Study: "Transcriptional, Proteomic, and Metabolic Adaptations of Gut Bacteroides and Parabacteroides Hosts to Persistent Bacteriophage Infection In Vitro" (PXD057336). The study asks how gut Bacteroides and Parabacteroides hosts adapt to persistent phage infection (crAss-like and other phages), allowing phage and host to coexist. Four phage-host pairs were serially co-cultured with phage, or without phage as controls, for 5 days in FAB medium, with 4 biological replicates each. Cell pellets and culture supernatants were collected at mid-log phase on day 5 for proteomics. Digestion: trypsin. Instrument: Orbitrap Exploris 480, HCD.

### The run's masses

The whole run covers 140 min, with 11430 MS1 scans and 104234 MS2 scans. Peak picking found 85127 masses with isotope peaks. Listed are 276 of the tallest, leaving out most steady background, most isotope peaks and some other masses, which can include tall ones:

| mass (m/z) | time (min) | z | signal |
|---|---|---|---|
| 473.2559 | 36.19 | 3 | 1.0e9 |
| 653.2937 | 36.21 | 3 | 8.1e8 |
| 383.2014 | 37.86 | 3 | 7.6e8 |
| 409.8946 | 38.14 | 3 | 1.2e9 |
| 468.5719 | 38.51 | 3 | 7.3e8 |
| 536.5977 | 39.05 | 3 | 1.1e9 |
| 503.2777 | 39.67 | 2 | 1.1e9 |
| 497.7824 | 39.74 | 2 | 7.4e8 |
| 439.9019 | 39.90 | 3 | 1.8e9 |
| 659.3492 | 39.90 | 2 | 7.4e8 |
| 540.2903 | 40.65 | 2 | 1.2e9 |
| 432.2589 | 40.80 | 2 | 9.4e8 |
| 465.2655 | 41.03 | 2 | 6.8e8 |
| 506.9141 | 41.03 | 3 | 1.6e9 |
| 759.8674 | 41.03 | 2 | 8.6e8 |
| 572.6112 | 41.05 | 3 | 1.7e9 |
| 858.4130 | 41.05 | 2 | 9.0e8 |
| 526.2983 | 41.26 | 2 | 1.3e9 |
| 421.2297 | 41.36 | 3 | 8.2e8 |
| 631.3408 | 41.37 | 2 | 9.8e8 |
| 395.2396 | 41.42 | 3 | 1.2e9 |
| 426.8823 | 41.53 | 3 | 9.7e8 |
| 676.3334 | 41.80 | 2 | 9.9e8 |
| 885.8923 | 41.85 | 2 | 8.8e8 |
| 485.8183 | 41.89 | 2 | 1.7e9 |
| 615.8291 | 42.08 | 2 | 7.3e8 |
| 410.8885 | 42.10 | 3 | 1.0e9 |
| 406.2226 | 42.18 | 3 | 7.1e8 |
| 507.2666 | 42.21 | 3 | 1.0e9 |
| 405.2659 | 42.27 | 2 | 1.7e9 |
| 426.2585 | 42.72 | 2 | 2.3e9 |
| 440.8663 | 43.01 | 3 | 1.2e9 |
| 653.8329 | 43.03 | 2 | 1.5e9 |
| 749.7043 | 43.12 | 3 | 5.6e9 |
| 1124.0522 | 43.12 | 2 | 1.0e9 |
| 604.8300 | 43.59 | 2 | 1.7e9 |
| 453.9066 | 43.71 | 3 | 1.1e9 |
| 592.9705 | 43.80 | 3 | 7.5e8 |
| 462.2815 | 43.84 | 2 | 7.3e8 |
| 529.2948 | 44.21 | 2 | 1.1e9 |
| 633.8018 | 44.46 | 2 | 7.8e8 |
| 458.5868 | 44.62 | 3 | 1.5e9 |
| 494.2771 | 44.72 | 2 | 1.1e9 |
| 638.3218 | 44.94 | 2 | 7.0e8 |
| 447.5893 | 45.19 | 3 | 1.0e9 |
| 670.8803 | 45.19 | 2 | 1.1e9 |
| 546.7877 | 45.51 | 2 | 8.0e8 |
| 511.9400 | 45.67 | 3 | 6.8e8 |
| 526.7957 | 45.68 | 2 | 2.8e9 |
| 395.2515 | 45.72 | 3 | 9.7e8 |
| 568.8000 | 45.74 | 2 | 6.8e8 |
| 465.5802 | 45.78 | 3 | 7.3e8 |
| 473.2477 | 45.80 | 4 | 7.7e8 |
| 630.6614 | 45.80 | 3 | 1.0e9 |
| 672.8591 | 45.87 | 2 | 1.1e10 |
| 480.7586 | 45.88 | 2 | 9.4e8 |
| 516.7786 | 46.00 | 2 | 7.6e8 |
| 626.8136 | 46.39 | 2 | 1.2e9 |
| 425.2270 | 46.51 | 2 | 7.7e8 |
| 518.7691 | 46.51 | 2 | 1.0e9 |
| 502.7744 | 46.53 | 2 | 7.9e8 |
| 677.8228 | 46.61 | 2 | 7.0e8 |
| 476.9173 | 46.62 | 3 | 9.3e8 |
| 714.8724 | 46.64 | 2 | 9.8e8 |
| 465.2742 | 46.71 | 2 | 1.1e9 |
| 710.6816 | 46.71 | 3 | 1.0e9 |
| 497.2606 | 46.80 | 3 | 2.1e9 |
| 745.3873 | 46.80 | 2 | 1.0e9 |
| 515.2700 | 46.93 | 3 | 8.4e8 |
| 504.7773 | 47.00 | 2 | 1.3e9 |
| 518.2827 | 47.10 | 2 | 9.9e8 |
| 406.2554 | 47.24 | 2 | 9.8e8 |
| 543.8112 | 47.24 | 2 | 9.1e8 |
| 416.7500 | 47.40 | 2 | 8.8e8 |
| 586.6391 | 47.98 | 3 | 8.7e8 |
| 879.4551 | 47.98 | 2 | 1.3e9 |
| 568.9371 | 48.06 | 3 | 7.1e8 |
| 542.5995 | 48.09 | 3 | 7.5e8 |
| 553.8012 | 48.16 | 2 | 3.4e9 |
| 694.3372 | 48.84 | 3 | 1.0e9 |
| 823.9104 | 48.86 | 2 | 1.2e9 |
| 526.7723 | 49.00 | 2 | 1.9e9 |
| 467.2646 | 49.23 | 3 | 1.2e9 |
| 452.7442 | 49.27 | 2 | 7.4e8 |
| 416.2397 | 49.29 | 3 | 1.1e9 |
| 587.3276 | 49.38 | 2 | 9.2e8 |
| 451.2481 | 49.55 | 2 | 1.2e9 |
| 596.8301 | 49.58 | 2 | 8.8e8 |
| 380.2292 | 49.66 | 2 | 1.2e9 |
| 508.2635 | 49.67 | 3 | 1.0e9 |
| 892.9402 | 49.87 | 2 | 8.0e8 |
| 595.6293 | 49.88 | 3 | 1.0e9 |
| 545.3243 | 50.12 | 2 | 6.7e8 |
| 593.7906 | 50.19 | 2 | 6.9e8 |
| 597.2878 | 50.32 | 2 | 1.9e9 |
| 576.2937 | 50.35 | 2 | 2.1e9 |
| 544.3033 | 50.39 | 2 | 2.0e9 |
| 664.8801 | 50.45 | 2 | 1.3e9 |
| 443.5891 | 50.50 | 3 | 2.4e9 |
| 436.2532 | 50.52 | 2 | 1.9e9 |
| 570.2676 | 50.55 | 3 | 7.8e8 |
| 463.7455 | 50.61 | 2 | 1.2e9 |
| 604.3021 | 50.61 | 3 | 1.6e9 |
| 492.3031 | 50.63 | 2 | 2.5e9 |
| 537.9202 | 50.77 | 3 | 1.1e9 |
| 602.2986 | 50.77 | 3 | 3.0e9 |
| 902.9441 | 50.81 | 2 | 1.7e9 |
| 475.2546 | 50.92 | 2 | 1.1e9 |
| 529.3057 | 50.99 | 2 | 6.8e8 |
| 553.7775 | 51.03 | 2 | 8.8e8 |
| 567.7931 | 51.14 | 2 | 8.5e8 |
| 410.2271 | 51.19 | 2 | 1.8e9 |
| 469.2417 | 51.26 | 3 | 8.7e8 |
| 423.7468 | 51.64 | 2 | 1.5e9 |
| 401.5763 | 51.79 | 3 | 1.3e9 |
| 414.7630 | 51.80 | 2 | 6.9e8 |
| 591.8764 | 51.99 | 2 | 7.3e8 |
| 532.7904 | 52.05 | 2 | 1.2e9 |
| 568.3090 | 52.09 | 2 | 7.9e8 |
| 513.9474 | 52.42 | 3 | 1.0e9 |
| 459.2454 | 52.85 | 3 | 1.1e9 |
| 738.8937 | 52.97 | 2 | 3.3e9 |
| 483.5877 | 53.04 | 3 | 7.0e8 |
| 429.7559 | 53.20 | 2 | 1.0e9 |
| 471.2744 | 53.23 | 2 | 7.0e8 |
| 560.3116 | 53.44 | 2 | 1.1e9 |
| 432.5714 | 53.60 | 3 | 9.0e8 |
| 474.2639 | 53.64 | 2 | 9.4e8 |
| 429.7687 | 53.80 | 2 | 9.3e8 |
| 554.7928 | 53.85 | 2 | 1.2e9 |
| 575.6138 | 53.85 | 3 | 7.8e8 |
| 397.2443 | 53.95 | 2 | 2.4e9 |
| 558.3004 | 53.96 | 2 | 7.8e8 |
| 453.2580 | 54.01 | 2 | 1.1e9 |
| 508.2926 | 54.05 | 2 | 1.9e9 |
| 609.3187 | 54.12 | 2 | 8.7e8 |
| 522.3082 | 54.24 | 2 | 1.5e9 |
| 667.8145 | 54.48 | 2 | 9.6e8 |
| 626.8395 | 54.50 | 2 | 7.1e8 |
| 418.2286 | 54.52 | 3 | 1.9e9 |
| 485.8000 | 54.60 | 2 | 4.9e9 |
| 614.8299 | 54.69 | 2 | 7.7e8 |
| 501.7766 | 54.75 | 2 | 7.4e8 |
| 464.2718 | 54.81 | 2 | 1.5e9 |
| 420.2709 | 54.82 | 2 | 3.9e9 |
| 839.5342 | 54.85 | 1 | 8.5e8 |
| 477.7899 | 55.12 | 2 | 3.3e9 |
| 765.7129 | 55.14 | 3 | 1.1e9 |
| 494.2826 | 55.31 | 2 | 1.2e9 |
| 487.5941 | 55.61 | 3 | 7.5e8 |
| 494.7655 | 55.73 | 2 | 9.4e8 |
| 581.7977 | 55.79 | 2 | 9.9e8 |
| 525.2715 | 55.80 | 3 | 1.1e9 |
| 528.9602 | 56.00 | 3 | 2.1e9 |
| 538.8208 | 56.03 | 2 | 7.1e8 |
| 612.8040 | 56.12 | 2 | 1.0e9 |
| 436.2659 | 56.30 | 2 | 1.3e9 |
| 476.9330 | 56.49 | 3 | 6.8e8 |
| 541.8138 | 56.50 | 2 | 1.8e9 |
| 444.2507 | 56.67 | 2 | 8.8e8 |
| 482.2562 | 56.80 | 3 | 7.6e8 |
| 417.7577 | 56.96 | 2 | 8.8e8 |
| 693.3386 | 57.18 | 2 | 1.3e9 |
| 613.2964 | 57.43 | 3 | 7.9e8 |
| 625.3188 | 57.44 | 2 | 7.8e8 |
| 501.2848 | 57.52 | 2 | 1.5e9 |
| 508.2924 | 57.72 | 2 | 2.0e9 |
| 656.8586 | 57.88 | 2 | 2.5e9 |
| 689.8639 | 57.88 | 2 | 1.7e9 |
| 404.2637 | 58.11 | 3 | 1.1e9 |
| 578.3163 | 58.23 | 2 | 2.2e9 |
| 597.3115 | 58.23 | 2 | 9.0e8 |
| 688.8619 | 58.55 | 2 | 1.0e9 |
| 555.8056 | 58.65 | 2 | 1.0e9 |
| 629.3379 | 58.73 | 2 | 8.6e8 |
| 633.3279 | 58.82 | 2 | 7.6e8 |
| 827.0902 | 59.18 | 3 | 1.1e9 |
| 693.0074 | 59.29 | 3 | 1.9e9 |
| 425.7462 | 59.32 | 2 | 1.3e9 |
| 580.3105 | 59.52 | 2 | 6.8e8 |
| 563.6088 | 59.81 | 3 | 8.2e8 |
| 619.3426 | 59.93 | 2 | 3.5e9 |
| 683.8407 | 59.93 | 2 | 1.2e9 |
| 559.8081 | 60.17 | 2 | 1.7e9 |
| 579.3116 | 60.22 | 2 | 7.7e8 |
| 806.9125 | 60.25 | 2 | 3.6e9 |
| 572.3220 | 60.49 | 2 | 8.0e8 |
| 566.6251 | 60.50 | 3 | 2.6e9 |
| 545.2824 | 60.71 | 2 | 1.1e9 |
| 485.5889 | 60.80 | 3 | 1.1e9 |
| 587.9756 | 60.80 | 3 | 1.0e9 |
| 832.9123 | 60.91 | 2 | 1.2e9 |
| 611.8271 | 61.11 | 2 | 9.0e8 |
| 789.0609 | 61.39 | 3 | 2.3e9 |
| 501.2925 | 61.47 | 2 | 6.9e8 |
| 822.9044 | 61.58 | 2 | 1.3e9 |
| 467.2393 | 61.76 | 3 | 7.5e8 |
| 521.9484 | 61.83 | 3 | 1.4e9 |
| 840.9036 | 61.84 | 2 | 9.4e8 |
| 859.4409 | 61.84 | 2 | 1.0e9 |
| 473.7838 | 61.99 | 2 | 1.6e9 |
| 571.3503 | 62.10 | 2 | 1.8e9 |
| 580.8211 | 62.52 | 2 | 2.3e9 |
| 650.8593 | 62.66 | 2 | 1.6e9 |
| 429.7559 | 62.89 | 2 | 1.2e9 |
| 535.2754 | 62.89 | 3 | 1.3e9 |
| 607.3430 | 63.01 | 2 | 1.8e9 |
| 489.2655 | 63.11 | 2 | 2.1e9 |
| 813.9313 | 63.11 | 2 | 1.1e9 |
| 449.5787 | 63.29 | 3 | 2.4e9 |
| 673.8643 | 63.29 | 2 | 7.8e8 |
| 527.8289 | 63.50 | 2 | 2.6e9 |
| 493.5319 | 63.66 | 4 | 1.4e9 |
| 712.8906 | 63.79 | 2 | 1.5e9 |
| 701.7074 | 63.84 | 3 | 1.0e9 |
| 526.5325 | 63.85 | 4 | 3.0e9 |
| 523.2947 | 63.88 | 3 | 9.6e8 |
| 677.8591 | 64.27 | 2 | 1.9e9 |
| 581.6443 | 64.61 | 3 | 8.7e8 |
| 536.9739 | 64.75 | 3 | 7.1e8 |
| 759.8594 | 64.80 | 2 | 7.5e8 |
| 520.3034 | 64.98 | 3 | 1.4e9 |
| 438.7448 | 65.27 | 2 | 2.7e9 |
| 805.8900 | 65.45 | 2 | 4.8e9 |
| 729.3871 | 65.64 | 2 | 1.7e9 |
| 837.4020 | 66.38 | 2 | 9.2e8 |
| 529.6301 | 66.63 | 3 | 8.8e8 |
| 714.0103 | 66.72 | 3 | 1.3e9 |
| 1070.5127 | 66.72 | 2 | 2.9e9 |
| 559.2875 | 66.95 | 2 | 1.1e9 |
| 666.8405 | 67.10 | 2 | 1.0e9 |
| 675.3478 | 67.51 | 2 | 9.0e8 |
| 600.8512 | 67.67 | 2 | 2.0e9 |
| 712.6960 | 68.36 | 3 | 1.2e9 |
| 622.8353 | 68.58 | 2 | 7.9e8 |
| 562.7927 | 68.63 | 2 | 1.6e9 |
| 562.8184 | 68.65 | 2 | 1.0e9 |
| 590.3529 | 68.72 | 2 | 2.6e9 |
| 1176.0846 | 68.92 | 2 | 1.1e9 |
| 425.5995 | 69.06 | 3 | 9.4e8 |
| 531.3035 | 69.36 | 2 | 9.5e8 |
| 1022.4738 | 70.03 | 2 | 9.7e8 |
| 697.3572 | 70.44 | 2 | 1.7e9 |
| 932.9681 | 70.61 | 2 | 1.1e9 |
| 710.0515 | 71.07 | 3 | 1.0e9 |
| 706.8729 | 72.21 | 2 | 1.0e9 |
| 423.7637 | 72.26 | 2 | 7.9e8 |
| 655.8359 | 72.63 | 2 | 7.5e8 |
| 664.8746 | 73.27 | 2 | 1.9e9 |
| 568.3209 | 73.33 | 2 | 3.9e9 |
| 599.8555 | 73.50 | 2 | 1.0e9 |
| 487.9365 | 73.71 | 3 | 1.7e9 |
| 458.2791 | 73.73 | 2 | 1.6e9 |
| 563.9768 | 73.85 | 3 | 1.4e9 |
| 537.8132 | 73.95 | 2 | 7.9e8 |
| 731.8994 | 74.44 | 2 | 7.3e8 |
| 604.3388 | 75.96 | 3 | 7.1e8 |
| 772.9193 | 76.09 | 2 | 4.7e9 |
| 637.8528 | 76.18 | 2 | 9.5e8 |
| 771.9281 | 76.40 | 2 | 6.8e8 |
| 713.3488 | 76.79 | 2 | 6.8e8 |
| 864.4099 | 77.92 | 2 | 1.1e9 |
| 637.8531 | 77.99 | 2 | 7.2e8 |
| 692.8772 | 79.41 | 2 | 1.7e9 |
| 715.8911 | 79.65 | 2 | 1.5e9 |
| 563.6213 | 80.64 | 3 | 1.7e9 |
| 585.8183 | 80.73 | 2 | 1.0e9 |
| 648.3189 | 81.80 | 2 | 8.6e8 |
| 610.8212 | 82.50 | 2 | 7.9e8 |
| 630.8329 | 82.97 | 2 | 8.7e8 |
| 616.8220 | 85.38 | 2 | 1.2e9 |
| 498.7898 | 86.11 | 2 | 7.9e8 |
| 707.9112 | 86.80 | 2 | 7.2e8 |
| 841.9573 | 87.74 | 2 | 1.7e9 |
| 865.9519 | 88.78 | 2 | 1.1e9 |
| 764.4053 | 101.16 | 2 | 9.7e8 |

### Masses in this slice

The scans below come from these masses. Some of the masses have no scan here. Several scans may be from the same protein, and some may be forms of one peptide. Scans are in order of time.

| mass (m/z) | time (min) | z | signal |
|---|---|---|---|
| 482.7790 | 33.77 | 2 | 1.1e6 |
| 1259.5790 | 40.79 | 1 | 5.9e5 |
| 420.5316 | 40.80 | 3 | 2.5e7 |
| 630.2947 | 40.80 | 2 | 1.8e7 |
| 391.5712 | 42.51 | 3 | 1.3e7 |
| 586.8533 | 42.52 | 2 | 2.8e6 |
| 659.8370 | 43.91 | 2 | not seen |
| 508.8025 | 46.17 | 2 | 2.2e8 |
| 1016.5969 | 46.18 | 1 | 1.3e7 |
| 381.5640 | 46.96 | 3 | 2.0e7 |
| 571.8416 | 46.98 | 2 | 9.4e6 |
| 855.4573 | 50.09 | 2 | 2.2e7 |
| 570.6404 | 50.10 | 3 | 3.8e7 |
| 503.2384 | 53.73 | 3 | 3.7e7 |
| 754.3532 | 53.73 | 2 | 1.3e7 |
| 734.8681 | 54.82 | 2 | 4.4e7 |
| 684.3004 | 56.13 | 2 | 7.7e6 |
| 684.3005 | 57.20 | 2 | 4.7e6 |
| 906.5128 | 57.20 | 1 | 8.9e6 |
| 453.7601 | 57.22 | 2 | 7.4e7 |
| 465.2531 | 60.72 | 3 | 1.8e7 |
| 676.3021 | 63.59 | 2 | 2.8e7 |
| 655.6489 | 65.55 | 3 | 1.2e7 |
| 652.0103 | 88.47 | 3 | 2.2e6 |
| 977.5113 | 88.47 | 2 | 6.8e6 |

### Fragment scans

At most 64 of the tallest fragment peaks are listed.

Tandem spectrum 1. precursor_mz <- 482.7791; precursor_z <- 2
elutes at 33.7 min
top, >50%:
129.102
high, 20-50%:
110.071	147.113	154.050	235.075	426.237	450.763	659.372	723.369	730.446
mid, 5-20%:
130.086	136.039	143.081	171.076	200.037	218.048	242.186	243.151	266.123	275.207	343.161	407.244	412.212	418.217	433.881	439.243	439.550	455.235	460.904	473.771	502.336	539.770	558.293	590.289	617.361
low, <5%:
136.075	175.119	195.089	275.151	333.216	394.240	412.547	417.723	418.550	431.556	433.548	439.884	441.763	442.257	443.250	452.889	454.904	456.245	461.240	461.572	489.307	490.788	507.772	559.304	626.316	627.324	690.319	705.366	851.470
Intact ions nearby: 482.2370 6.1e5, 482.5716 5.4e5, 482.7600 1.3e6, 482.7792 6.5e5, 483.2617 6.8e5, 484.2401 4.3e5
Peptide: LKSM[Oxidation]GVSVK
Estimated probability: 0.99
Source protein: Proline--tRNA ligase (proS, A0A3E4INU3, Bacteroides intestinalis)
Explained peaks:
y1-H2O 129.10
y1-NH3 130.09
y1 147.11
b2 242.19
y3 333.22
y8-CH4SO++ 394.24
y8-NH3++ 417.72
y8++ 426.24
precursor-H2O++ 473.77
y5 489.31
y7-CH4SO 659.37
y7-H2O 705.37
y7 723.37
y8 851.47

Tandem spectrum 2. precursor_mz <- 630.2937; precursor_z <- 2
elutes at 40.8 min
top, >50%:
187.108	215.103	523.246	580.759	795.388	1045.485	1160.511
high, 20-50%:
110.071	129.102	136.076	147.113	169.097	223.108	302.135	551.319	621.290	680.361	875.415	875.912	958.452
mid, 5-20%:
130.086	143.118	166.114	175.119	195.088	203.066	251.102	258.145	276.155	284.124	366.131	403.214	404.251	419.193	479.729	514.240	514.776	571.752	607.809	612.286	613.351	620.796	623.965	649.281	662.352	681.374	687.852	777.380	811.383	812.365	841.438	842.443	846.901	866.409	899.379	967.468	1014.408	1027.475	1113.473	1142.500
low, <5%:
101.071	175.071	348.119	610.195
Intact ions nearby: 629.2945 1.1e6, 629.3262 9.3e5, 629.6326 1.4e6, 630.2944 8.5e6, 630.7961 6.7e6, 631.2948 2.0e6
Peptide: VDSYDEFKEK
Estimated probability: 0.99
Source protein: Proline--tRNA ligase (proS, A0A3E4INU3, Bacteroides intestinalis)
Explained peaks:
y1-H2O 129.10
y1-NH3 130.09
immonium Y 136.08
y1 147.11
internal DS-CO 175.07
a2 187.11
internal DS 203.07
b2 215.10
internal SY-CO 223.11
internal SY 251.10
y2-H2O 258.15
y2 276.16
b3-H2O 284.12
b3 302.14
internal DSY-H2O 348.12
internal DSY 366.13
y3 404.25
y7++ 479.73
y8-H2O++ 514.24
y8++ 523.25
y4 551.32
y9-H2O++ 571.75
y9++ 580.76
precursor-H2O++ 621.29
y5-H2O 662.35
y5 680.36
y6-H2O 777.38
y6 795.39
y7 958.45
y8-H2O 1027.48
y8 1045.49
b9 1113.47
y9-H2O 1142.50
y9 1160.51

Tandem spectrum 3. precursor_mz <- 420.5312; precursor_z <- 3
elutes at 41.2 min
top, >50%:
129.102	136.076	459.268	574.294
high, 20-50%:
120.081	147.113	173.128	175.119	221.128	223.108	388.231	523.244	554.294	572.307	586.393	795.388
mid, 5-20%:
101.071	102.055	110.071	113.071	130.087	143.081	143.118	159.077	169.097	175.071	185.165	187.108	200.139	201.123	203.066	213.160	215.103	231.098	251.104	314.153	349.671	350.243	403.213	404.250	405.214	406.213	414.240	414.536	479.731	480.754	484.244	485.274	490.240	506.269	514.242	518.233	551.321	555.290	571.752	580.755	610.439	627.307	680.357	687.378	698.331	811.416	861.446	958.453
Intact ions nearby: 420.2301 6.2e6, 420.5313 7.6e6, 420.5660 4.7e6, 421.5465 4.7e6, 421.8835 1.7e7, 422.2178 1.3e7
Same neutral mass as scan 2, at another charge and at about the same time. The peaks in common include that scan's y3, y4, y5, y6, y7, y7++, y8++ and y9++.
Peptide: VDSYDEFKEK
Estimated probability: 0.99
Source protein: Proline--tRNA ligase (proS, A0A3E4INU3, Bacteroides intestinalis)
Explained peaks:
immonium E 102.06
immonium F 120.08
y1-H2O 129.10
y1-NH3 130.09
immonium Y 136.08
y1 147.11
a2 187.11
b2 215.10
y3 404.25
internal EFK 405.21
y7++ 479.73
y8-H2O++ 514.24
y8++ 523.24
y4 551.32
y9-H2O++ 571.75
y9++ 580.76
y5 680.36
y6 795.39
y7 958.45

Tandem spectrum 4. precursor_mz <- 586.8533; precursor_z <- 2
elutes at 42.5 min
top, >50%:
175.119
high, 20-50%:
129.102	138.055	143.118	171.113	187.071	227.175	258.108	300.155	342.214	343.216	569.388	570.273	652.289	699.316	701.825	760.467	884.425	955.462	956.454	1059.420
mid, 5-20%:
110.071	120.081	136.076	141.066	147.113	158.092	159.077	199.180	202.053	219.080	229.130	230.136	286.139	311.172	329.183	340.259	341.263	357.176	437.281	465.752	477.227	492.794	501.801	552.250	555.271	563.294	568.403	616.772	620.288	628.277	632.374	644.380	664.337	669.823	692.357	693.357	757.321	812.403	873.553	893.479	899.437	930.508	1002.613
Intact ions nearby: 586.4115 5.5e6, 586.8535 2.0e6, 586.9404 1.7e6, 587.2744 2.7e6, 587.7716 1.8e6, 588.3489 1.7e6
Peptide: AVELKDLTKR
Estimated probability: 0.99
Source protein: Proline--tRNA ligase (proS, A0A3E4INU3, Bacteroides intestinalis)
Explained peaks:
a2 143.12
y1-NH3 158.09
b2 171.11
y1 175.12
b3 300.16
y7++ 437.28
y8-H2O++ 492.79
y8++ 501.80
y5 632.37
y6 760.47
y7 873.55
Likely co-fragmented peptide: ADAVVAEM[Oxidation]GSLEGSNHR (3+, m/z 586.94): b2 187.07, b3 258.11, b4 357.18, y5 570.27, y6 699.32, y7 812.40, y8 899.44, y9 956.45

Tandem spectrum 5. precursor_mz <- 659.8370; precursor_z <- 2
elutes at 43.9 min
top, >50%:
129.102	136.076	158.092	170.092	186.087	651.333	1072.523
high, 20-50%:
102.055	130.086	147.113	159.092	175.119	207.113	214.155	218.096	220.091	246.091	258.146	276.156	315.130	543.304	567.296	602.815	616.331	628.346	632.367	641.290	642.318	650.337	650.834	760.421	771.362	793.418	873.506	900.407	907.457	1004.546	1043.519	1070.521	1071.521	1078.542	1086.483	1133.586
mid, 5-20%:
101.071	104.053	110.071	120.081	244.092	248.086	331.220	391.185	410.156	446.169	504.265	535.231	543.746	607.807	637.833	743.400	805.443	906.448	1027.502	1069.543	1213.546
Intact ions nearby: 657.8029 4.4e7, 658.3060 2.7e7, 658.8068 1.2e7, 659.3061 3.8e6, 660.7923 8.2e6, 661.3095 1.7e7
Peptide: NAEMLQKIDEK
Estimated probability: 0.99
Source protein: Proline--tRNA ligase (proS, A0A3E4INU3, Bacteroides intestinalis)
Explained peaks:
immonium Q 101.07
immonium E 102.06
immonium M 104.05
y1-H2O 129.10
y1-NH3 130.09
y1 147.11
a2 158.09
b2 186.09
y2-H2O 258.15
y2 276.16
b3 315.13
y3 391.19
b4 446.17
y4 504.27
y9++ 567.30
y10++ 602.82
y5 632.37
precursor-H2O++ 650.83
y6-NH3 743.40
y6 760.42
y7 873.51
y8 1004.55
b9 1043.52
y9 1133.59
Likely co-fragmented peptide: YAWEEAEHASK (2+, m/z 660.80): y6 642.32, y7 771.36, y8 900.41, y9 1086.48

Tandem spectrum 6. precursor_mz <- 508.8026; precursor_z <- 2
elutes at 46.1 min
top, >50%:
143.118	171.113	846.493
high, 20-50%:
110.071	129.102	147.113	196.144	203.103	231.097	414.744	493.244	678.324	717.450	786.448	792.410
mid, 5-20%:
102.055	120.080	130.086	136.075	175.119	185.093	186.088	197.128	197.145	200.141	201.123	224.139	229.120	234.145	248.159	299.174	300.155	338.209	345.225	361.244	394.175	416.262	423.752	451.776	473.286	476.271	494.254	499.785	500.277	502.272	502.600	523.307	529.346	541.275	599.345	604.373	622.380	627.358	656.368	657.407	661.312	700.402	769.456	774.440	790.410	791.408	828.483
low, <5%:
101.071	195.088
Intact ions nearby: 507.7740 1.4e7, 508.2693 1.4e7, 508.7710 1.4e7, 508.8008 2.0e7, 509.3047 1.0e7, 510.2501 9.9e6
Relative to scan 4, the neutral mass is about 156.10 Da lighter. The peaks in common include scan 4's b2 and b3. Moved by the same mass, divided by the ion's charge: that scan's y5 to 476.27 (y4 here), y6 to 604.37 (y5 here), y7 to 717.45 (y6 here), y8++ to 423.75 (y7++ here).
Peptide: AVELKDLTK
Estimated probability: 0.99
Source protein: Proline--tRNA ligase (proS, A0A3E4INU3, Bacteroides intestinalis)
Explained peaks:
immonium E 102.06
y1-H2O 129.10
y1-NH3 130.09
a2 143.12
y1 147.11
b2 171.11
internal VE-CO 201.12
internal VE 229.12
y2 248.16
b3 300.16
y3 361.24
y7-H2O++ 414.74
y7++ 423.75
y8++ 473.29
y4 476.27
y5 604.37
b6 656.37
y6 717.45
b7 769.46
y7-H2O 828.48
y7 846.49

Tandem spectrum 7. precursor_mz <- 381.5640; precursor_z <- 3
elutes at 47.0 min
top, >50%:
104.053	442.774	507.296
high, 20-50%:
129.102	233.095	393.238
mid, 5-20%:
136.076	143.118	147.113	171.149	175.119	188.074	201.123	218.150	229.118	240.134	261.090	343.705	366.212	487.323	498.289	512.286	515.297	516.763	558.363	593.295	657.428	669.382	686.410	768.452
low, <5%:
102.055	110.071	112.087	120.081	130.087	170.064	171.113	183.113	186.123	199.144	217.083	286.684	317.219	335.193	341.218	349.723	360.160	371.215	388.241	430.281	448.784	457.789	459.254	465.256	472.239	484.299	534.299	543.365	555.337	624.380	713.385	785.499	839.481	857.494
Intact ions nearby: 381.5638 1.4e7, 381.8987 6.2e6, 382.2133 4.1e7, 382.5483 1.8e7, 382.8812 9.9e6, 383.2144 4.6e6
Peptide: IDEKVAGIVAK
Estimated probability: 0.90
Source protein: Proline--tRNA ligase (proS, A0A3E4INU3, Bacteroides intestinalis)
Explained peaks:
immonium E 102.06
y1-H2O 129.10
y1-NH3 130.09
y1 147.11
a2 201.12
y2 218.15
b2 229.12
y3 317.22
y9-H2O++ 448.78
y9++ 457.79
y5 487.32
y10++ 515.30
y6 558.36
y7 657.43
b7 713.39

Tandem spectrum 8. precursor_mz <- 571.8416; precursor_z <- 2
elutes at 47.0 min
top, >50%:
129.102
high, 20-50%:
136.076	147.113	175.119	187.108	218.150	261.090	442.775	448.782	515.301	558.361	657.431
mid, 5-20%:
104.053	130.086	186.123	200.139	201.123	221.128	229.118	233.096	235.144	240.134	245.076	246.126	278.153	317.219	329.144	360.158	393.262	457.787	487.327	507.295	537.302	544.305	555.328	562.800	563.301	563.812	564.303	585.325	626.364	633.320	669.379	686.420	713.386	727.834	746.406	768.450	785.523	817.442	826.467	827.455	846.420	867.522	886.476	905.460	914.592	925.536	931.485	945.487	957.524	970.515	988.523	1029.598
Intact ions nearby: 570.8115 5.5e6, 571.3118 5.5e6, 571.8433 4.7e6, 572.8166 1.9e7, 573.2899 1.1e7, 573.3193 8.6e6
Same neutral mass as scan 7, at another charge and at about the same time. Shared peaks include that scan's y1, y2, y3, y5, y6, y7, y9++ and y10++.
Peptide: IDEKVAGIVAK
Estimated probability: 0.99
Source protein: Proline--tRNA ligase (proS, A0A3E4INU3, Bacteroides intestinalis)
Explained peaks:
y1-H2O 129.10
y1-NH3 130.09
y1 147.11
y2-H2O 200.14
a2 201.12
y2 218.15
b2 229.12
y3 317.22
y8++ 393.26
y9-H2O++ 448.78
y9++ 457.79
y5 487.33
y10++ 515.30
y6 558.36
b5 585.33
y7 657.43
b7 713.39
y8 785.52
b8 826.47
b9 925.54
y10 1029.60

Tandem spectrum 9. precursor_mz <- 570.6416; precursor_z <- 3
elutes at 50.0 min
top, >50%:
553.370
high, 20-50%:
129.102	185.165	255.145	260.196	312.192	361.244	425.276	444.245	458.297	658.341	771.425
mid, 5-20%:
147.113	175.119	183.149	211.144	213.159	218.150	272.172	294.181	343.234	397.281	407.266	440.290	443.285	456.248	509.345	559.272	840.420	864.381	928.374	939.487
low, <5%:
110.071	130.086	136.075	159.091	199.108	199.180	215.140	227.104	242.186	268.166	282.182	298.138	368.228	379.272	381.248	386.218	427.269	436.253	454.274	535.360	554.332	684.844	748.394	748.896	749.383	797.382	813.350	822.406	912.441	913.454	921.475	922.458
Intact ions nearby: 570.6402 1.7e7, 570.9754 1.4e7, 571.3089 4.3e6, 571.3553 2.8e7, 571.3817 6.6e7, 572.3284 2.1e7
Peptide: LKNAPDGSGVIVDPEAK
Estimated probability: 0.99
Source protein: Proline--tRNA ligase (proS, A0A3E4INU3, Bacteroides intestinalis)
Explained peaks:
y1-H2O 129.10
y1-NH3 130.09
y1 147.11
y2 218.15
b2 242.19
internal PEA 298.14
y7++ 386.22
b4 427.27
y4 444.25
y5 559.27
y6 658.34
y7 771.43
b9-H2O 822.41
b9 840.42
b10-H2O 921.48
b10-NH3 922.46
b10 939.49

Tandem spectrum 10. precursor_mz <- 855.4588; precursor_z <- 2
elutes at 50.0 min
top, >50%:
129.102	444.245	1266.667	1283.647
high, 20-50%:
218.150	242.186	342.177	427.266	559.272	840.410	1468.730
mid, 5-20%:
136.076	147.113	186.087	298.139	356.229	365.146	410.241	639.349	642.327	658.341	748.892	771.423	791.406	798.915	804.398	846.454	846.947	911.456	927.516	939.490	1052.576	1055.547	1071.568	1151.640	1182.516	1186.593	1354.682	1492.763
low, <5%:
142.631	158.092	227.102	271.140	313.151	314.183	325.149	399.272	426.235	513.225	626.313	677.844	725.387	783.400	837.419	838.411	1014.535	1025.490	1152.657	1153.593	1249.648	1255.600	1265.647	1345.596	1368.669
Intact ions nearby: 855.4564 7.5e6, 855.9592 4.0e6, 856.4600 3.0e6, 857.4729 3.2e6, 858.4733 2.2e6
Same neutral mass as scan 9, at another charge and at about the same time. Shared peaks include scan 9's b4, b10, y1, y2, y4, y5, y6 and y7.
Peptide: LKNAPDGSGVIVDPEAK
Estimated probability: 0.99
Source protein: Proline--tRNA ligase (proS, A0A3E4INU3, Bacteroides intestinalis)
Explained peaks:
y1-H2O 129.10
y1 147.11
internal NA-CO 158.09
internal NA 186.09
y2 218.15
internal PE 227.10
b2 242.19
internal PEA 298.14
internal KNA 314.18
b3 356.23
a4 399.27
b4-NH3 410.24
y4-H2O 426.24
b4 427.27
y4 444.25
y5 559.27
b6 639.35
y13++ 642.33
y6 658.34
y14++ 677.84
y7 771.42
b8 783.40
y16++ 798.92
precursor-H2O++ 846.45
precursor-NH3++ 846.95
y9 927.52
b10 939.49
b11 1052.58
y11 1071.57
b12 1151.64
y12 1186.59
b13-NH3 1249.65
y13-H2O 1265.65
b13 1266.67
y13 1283.65
y14 1354.68
y15 1468.73
b15 1492.76

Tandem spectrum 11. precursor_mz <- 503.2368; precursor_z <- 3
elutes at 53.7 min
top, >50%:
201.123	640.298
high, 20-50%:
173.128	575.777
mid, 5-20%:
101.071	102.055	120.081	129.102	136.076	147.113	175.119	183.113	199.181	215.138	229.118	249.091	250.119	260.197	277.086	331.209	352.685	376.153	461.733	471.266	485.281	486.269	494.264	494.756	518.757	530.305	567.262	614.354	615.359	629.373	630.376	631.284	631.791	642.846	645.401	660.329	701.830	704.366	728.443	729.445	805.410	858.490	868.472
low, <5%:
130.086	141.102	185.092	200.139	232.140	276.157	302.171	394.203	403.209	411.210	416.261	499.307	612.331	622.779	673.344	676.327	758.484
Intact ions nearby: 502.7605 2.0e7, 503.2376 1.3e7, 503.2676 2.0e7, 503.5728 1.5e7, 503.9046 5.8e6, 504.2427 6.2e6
Peptide: DLENNTMEVMRR
Estimated probability: 0.99
Source protein: Proline--tRNA ligase (proS, A0A3E4INU3, Bacteroides intestinalis)
Explained peaks:
immonium E 102.06
y1 175.12
a2 201.12
b2 229.12
y6++ 411.21
y7++ 461.73
y8++ 518.76
y9-NH3++ 567.26
y9++ 575.78
y10-NH3++ 631.79
y10++ 640.30
y5-NH3 673.34
Likely co-fragmented peptide: M[Oxidation]EVVNALGR (2+, m/z 502.76): y2 232.14, b2 277.09, b3 376.15, y4 416.26, y5 530.31, y6 629.37, y7 728.44

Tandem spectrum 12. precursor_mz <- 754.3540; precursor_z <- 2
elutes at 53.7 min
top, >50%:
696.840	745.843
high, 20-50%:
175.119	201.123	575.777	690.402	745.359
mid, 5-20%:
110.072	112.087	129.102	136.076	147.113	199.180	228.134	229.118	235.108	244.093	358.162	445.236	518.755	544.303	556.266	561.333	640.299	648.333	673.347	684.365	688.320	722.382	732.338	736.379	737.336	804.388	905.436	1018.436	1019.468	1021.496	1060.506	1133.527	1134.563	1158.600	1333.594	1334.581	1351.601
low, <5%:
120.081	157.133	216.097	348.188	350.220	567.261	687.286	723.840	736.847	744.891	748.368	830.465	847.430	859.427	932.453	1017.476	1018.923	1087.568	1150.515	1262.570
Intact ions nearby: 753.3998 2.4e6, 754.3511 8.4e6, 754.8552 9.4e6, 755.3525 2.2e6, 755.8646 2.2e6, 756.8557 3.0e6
The same neutral mass as scan 11, in a different charge state and at about the same time. Recurring here: scan 11's b2, y1, y8++, y9++ and y10++.
Peptide: DLENNTMEVMRR
Estimated probability: 0.99
Source protein: Proline--tRNA ligase (proS, A0A3E4INU3, Bacteroides intestinalis)
Explained peaks:
immonium R-NH3 112.09
y1 175.12
a2 201.12
internal NT 216.10
b2 229.12
internal EN 244.09
b3 358.16
y3-NH3 445.24
y8++ 518.76
y4-NH3 544.30
y4 561.33
y9-NH3++ 567.26
y9++ 575.78
y10++ 640.30
y5-NH3 673.35
y11-NH3++ 688.32
y11++ 696.84
precursor-NH3++ 745.84
y6-NH3 804.39
y7-NH3 905.44
y8-NH3 1019.47
y9-NH3 1133.53
y10-NH3 1262.57
b11 1333.59

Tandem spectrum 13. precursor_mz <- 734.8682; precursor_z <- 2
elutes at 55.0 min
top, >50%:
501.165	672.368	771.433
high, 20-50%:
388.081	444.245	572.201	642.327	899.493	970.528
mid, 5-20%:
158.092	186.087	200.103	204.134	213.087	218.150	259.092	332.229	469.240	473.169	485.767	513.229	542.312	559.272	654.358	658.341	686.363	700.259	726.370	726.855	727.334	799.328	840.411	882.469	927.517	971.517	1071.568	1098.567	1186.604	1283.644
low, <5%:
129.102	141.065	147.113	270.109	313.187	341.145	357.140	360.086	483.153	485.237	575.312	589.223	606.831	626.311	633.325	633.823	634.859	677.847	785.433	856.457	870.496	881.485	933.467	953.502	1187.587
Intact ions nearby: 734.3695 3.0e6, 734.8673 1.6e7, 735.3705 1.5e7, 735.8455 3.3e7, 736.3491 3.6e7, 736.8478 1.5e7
Compared with scan 9, this peptide measures about 241.18 Da lighter. Recurring here: scan 9's y1, y2, y4, y5 and y6. Shifted by that mass: that scan's b4 to 186.09 (b2 here).
Peptide: NAPDGSGVIVDPEAK
Estimated probability: 0.99
Source protein: Proline--tRNA ligase (proS, A0A3E4INU3, Bacteroides intestinalis)
Explained peaks:
y1-H2O 129.10
y1 147.11
a2 158.09
b2 186.09
y2 218.15
internal PDG 270.11
internal APDG 341.15
internal PDGS 357.14
y4 444.25
internal PDGSGV 513.23
y5 559.27
y13-H2O++ 633.33
y13-H2O++ iso1 633.82
y13++ 642.33
y6 658.34
y14++ 677.85
y8 870.50
y9 927.52
y11 1071.57
y12 1186.60
y13 1283.64

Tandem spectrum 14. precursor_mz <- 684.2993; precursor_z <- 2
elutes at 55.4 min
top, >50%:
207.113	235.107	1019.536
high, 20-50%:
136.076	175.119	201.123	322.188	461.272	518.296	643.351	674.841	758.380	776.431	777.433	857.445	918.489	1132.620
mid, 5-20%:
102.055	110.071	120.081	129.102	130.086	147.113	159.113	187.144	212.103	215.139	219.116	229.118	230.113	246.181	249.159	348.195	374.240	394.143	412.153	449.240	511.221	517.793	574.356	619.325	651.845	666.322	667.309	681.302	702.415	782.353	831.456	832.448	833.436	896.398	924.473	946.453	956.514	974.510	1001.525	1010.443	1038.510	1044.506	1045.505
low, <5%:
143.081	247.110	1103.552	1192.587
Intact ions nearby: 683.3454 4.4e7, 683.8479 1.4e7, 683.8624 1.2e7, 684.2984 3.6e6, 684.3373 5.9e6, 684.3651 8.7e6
Peptide: DLENNTM[Oxidation]EVMR
Estimated probability: 0.55
Other possibilities: DLENNTMEVM[Oxidation]R 0.35
The site of the modification is ambiguous.
Source protein: Proline--tRNA ligase (proS, A0A3E4INU3, Bacteroides intestinalis)
Explained peaks for the leading candidate:
immonium E 102.06
y1 175.12
a2 201.12
b2 229.12
y5 681.30
y6 782.35
y7 896.40
y8 1010.44

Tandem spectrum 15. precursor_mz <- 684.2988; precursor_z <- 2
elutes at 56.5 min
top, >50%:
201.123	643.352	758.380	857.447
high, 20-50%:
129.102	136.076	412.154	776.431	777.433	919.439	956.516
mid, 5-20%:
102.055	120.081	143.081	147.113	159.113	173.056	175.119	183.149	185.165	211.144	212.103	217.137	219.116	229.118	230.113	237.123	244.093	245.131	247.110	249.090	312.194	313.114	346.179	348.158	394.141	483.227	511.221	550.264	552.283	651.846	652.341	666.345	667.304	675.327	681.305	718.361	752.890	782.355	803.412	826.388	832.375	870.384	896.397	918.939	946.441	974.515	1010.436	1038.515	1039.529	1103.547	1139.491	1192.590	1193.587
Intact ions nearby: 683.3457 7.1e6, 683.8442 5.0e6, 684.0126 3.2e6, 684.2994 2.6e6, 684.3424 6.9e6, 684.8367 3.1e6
Peptide: DLENNTMEVM[Oxidation]R
Estimated probability: 0.95
Other possibilities: DLENNTM[Oxidation]EVMR 0.05
The site of the modification is ambiguous.
Source protein: Proline--tRNA ligase (proS, A0A3E4INU3, Bacteroides intestinalis)
Explained peaks for the leading candidate:
immonium E 102.06
y1 175.12
a2 201.12
b2 229.12
y4 550.26
y5 681.31
y6 782.36
y7 896.40
y8-CH4SO 946.44
y8 1010.44
y9 1139.49

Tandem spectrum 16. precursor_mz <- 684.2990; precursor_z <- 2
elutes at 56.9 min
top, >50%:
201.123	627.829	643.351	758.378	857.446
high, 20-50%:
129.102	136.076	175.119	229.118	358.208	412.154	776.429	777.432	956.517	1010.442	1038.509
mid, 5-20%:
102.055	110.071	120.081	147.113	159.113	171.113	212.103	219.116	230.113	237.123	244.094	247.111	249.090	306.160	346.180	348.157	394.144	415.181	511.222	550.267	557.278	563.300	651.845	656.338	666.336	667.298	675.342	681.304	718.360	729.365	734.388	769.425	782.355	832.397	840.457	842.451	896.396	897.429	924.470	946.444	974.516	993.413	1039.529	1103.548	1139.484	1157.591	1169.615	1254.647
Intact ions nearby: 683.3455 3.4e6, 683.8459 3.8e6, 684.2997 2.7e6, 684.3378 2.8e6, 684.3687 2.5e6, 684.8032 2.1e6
The same precursor as scan 15 and at about the same time. The peaks in common include scan 15's b2, y1, y4, y5, y6, y7, y8 and y9.
Peptide: DLENNTMEVM[Oxidation]R
Estimated probability: 0.55
Other possibilities: DLENNTM[Oxidation]EVMR 0.45
The site of the modification is ambiguous.
Source protein: Proline--tRNA ligase (proS, A0A3E4INU3, Bacteroides intestinalis)
Explained peaks for the leading candidate:
immonium E 102.06
y1 175.12
a2 201.12
b2 229.12
y4 550.27
y5 681.30
y6-CH4SO 718.36
y6 782.36
y7-CH4SO 832.40
y7 896.40
y8-CH4SO 946.44
y8-NH3 993.41
y8 1010.44
y9 1139.48

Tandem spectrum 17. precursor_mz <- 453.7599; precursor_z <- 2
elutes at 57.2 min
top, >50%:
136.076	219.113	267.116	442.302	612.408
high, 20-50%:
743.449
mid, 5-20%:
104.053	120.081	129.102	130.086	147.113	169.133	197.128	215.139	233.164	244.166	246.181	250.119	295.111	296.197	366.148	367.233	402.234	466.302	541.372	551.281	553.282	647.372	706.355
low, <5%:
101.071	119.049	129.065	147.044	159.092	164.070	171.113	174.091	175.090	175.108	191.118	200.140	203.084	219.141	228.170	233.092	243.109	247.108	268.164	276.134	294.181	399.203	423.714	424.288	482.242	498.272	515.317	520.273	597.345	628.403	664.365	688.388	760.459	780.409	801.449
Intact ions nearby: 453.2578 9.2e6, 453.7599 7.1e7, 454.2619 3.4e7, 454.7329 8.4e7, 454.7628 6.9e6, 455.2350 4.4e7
Peptide: YMAVPVVK
Estimated probability: 0.99
Source protein: Proline--tRNA ligase (proS, A0A3E4INU3, Bacteroides intestinalis)
Explained peaks:
immonium M 104.05
y1-H2O 129.10
y1-NH3 130.09
immonium Y 136.08
y1 147.11
internal VP-CO 169.13
internal AV 171.11
internal MA-CO 175.09
internal VP 197.13
internal MA 203.08
y2-H2O 228.17
y2 246.18
a2 267.12
internal AVP 268.16
b2 295.11
internal VPV 296.20
b3 366.15
internal AVPV 367.23
internal MAVP 399.20
y4 442.30
y5 541.37
y6 612.41
y7 743.45
Likely co-fragmented peptide: GANIAGFMK (2+, m/z 454.74): b2 129.07, b3 243.11, y4 482.24, y5 553.28, y7 780.41

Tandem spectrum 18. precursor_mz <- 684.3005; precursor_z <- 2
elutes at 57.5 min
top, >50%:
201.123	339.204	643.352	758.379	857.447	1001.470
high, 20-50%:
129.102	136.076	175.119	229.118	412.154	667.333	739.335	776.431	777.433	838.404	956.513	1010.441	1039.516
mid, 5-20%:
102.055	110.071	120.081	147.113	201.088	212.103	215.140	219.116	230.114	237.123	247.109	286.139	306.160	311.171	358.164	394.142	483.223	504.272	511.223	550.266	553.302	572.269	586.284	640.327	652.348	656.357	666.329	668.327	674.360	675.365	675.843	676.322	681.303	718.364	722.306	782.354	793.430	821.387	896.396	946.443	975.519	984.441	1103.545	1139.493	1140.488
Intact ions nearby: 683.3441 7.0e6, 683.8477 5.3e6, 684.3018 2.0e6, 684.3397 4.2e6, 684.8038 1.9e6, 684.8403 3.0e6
The same precursor as scan 15. Shared peaks include that scan's b2, y1, y4, y5, y6, y7, y8 and y9.
Peptide: DLENNTMEVM[Oxidation]R
Estimated probability: 0.50
Other possibilities: DLENNTM[Oxidation]EVMR 0.50
The site of the modification is ambiguous.
Source protein: Proline--tRNA ligase (proS, A0A3E4INU3, Bacteroides intestinalis)
Explained peaks for the leading candidate:
immonium E 102.06
y1 175.12
a2 201.12
b2 229.12
b3 358.16
y4 550.27
y5 681.30
y6 782.35
y7 896.40
y8-CH4SO 946.44
y8 1010.44
y9 1139.49
y9 iso1 1140.49

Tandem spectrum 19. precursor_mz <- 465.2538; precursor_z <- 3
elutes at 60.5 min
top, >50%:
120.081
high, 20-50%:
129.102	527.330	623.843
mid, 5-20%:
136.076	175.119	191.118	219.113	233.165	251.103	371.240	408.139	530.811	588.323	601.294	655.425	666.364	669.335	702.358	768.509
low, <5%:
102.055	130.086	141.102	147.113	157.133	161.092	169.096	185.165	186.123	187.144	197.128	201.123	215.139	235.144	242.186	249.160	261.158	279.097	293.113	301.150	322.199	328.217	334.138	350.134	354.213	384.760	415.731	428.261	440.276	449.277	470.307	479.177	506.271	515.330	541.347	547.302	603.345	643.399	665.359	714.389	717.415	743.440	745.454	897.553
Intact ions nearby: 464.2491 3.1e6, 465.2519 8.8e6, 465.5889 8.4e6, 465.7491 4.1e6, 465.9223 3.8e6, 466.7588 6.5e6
Peptide: FADYELKGVPVR
Estimated probability: 0.99
Source protein: Proline--tRNA ligase (proS, A0A3E4INU3, Bacteroides intestinalis)
Explained peaks:
immonium E 102.06
immonium F 120.08
immonium Y 136.08
y1 175.12
y3++ 186.12
a2 191.12
internal VP 197.13
b2 219.11
internal LK 242.19
internal DY-CO 251.10
internal DY 279.10
internal YE 293.11
y6++ 328.22
b3 334.14
internal ADY 350.13
y3-NH3 354.21
y3 371.24
y7++ 384.76
internal DYE 408.14
y8-H2O++ 440.28
y8++ 449.28
y4 470.31
internal ADYE 479.18
y5 527.33
y9++ 530.81
y10++ 588.32
y11++ 623.84
y6 655.43
y7 768.51
y8 897.55

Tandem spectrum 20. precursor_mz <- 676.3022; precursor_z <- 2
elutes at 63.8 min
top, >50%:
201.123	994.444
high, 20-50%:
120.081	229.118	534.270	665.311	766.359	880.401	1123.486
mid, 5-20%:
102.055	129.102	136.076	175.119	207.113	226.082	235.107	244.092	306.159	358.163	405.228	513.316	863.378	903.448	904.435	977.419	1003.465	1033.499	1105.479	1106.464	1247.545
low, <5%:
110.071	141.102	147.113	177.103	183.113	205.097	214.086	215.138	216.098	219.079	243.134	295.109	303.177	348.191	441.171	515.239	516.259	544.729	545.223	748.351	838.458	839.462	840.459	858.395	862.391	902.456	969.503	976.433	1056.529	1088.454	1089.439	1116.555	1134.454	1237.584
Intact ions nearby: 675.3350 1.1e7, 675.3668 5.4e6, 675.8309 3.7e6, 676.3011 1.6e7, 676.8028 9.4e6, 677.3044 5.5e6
Compared with scan 15, this peptide measures about 15.99 Da lighter. Recurring here: that scan's b2 and y1. Moved by the same mass: that scan's y4 to 534.27, y5 to 665.31, y6 to 766.36, y7 to 880.40, y8 to 994.44.
Peptide: DLENNTMEVMR
Estimated probability: 0.99
Source protein: Proline--tRNA ligase (proS, A0A3E4INU3, Bacteroides intestinalis)
Explained peaks:
immonium E 102.06
y1 175.12
a2 201.12
internal LE-CO 215.14
internal NT 216.10
internal EN-H2O 226.08
b2 229.12
internal LE 243.13
internal EN 244.09
y2 306.16
b3 358.16
y3 405.23
y4-H2O 516.26
y4 534.27
y5 665.31
y6-H2O 748.35
y6 766.36
y7-H2O 862.39
y7-NH3 863.38
y7 880.40
y8-H2O 976.43
y8-NH3 977.42
y8 994.44
y9-H2O 1105.48
y9-NH3 1106.46
y9 1123.49

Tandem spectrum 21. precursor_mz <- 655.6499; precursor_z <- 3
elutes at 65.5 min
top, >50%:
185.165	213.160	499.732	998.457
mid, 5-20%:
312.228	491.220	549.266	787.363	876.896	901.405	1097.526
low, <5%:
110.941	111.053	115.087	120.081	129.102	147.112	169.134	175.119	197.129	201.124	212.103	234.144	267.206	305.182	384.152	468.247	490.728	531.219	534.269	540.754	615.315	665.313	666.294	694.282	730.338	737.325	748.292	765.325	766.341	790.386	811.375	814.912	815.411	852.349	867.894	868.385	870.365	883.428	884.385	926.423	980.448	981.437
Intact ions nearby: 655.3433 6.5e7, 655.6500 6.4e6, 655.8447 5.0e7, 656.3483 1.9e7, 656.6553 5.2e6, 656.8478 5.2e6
Against scan 20, the neutral mass is about 613.34 Da heavier. The peaks in common include that scan's y1, y4 and y5.
Peptide: LVMGGRDLENNTMEVMR
Estimated probability: 0.90
Source protein: Proline--tRNA ligase (proS, A0A3E4INU3, Bacteroides intestinalis)
Explained peaks:
y1 175.12
a2 185.17
b2 213.16
y4 534.27
y5 665.31
y14++ 811.38
y15-H2O++ 867.89
y15-NH3++ 868.39
y15++ 876.90
y16++ 926.42
Likely co-fragmented peptide: VIVPNGDFYASK (2+, m/z 655.34): y1 147.11, y2 234.14, y3 305.18, b3 312.23, y4 468.25, y5 615.32, y6 730.34, y7 787.36, y8 901.41, y9 998.46, y10 1097.53

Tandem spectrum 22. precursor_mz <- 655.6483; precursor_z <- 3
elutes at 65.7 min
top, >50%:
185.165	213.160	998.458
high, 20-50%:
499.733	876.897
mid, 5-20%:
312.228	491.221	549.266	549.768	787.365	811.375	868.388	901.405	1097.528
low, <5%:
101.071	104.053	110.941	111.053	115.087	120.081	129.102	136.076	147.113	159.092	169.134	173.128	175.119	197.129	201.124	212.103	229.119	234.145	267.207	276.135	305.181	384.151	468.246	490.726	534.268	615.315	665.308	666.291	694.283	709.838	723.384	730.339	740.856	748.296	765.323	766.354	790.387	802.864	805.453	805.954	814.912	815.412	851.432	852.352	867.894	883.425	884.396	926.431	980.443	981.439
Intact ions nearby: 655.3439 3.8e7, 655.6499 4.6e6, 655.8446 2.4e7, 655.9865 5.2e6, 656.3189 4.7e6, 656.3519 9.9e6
The same precursor as scan 21 and at about the same time. The peaks in common include that scan's b2, y1, y4, y5, y14++, y15++ and y16++.
Peptide: LVMGGRDLENNTMEVMR
Estimated probability: 0.90
Source protein: Proline--tRNA ligase (proS, A0A3E4INU3, Bacteroides intestinalis)
Explained peaks:
immonium M 104.05
y1 175.12
a2 185.17
internal DL-CO 201.12
b2 213.16
internal DL 229.12
y4 534.27
y5 665.31
y6 766.35
y14-NH3++ 802.86
y14++ 811.38
y15-H2O++ 867.89
y15-NH3++ 868.39
y15++ 876.90
y16++ 926.43
Likely co-fragmented peptide: VIVPNGDFYASK (2+, m/z 655.34): y1 147.11, y2 234.15, y3 305.18, b3 312.23, y4 468.25, y5 615.32, y6 730.34, y7 787.37, y8 901.41, y9 998.46, y10 1097.53

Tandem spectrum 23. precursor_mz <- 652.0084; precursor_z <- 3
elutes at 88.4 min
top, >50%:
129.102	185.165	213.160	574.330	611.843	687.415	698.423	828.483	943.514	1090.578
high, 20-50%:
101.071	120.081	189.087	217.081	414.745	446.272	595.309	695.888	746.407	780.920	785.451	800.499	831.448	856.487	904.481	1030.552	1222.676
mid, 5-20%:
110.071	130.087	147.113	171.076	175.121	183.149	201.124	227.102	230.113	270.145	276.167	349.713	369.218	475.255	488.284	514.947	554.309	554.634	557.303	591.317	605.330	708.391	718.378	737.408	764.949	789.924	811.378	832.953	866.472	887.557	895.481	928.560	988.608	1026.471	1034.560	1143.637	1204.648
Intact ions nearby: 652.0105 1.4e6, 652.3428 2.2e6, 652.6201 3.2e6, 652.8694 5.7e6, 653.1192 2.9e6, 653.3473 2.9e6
Peptide: SEPEPSAIISSASPILAER
Estimated probability: 0.90
Other possibilities: PESEPSAIISSASPILAER 0.10
More than one peptide fits the precursor and some of the fragments.
Source protein: Uncharacterized protein (DWZ32_09075, A0AB37ME91, Bacteroides intestinalis)
Explained peaks for the leading candidate:
y1 175.12
a2 189.09
b2 217.08
y6++ 349.71
y4 488.28
y6 698.42
y7 785.45
b8 811.38
y8 856.49
y9 943.51
y10 1030.55
y11 1143.64
Likely co-fragmented peptide: DLKPVEVRDAVPATSTQILQGITR (4+, m/z 652.62): y2 276.17, y4 446.27, y5 574.33, y6 687.42, y7 800.50, y8 928.56, b11 1222.68

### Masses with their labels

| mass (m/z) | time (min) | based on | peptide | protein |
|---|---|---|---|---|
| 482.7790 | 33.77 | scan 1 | LKSM[Oxidation]GVSVK | proS |
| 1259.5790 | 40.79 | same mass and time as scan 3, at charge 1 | VDSYDEFKEK | proS |
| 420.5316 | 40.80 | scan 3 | VDSYDEFKEK | proS |
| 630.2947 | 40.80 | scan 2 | VDSYDEFKEK | proS |
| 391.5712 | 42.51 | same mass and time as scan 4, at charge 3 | AVELKDLTKR | proS |
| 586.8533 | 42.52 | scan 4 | AVELKDLTKR | proS |
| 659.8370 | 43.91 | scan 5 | NAEMLQKIDEK | proS |
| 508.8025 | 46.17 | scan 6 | AVELKDLTK | proS |
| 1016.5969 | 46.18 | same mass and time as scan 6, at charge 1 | AVELKDLTK | proS |
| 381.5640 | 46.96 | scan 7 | IDEKVAGIVAK | proS |
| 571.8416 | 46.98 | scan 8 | IDEKVAGIVAK | proS |
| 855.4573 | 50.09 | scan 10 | LKNAPDGSGVIVDPEAK | proS |
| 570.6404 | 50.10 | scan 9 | LKNAPDGSGVIVDPEAK | proS |
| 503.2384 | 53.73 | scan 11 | DLENNTMEVMRR | proS |
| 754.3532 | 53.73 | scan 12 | DLENNTMEVMRR | proS |
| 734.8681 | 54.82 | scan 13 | NAPDGSGVIVDPEAK | proS |
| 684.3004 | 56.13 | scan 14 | DLENNTM[Oxidation]EVMR (site uncertain) | proS |
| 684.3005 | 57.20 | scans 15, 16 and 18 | DLENNTMEVM[Oxidation]R (site uncertain) | proS |
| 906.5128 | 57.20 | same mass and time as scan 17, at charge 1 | YMAVPVVK | proS |
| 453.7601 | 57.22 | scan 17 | YMAVPVVK | proS |
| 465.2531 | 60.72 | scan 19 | FADYELKGVPVR | proS |
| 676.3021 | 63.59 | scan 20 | DLENNTMEVMR | proS |
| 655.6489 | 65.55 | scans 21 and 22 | LVMGGRDLENNTMEVMR | proS |
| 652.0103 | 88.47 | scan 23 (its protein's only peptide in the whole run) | SEPEPSAIISSASPILAER | Uncharacterized protein (A0AB37ME91) (rests on one peptide) |
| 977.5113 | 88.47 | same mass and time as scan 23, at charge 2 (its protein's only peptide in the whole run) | SEPEPSAIISSASPILAER | Uncharacterized protein (A0AB37ME91) (rests on one peptide) |

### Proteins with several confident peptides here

- Scans 1, 2, 3, 4, 5, 6, 7, 8, 9, 10, 11, 12, 13, 14, 15, 16, 17, 18, 19, 20, 21 and 22: 13 peptides of Proline--tRNA ligase (proS, A0A3E4INU3, Bacteroides intestinalis). These scans cover residues 2-11, 100-116, 204-211, 313-339, 352-381 and 424-433 of its 497 residues.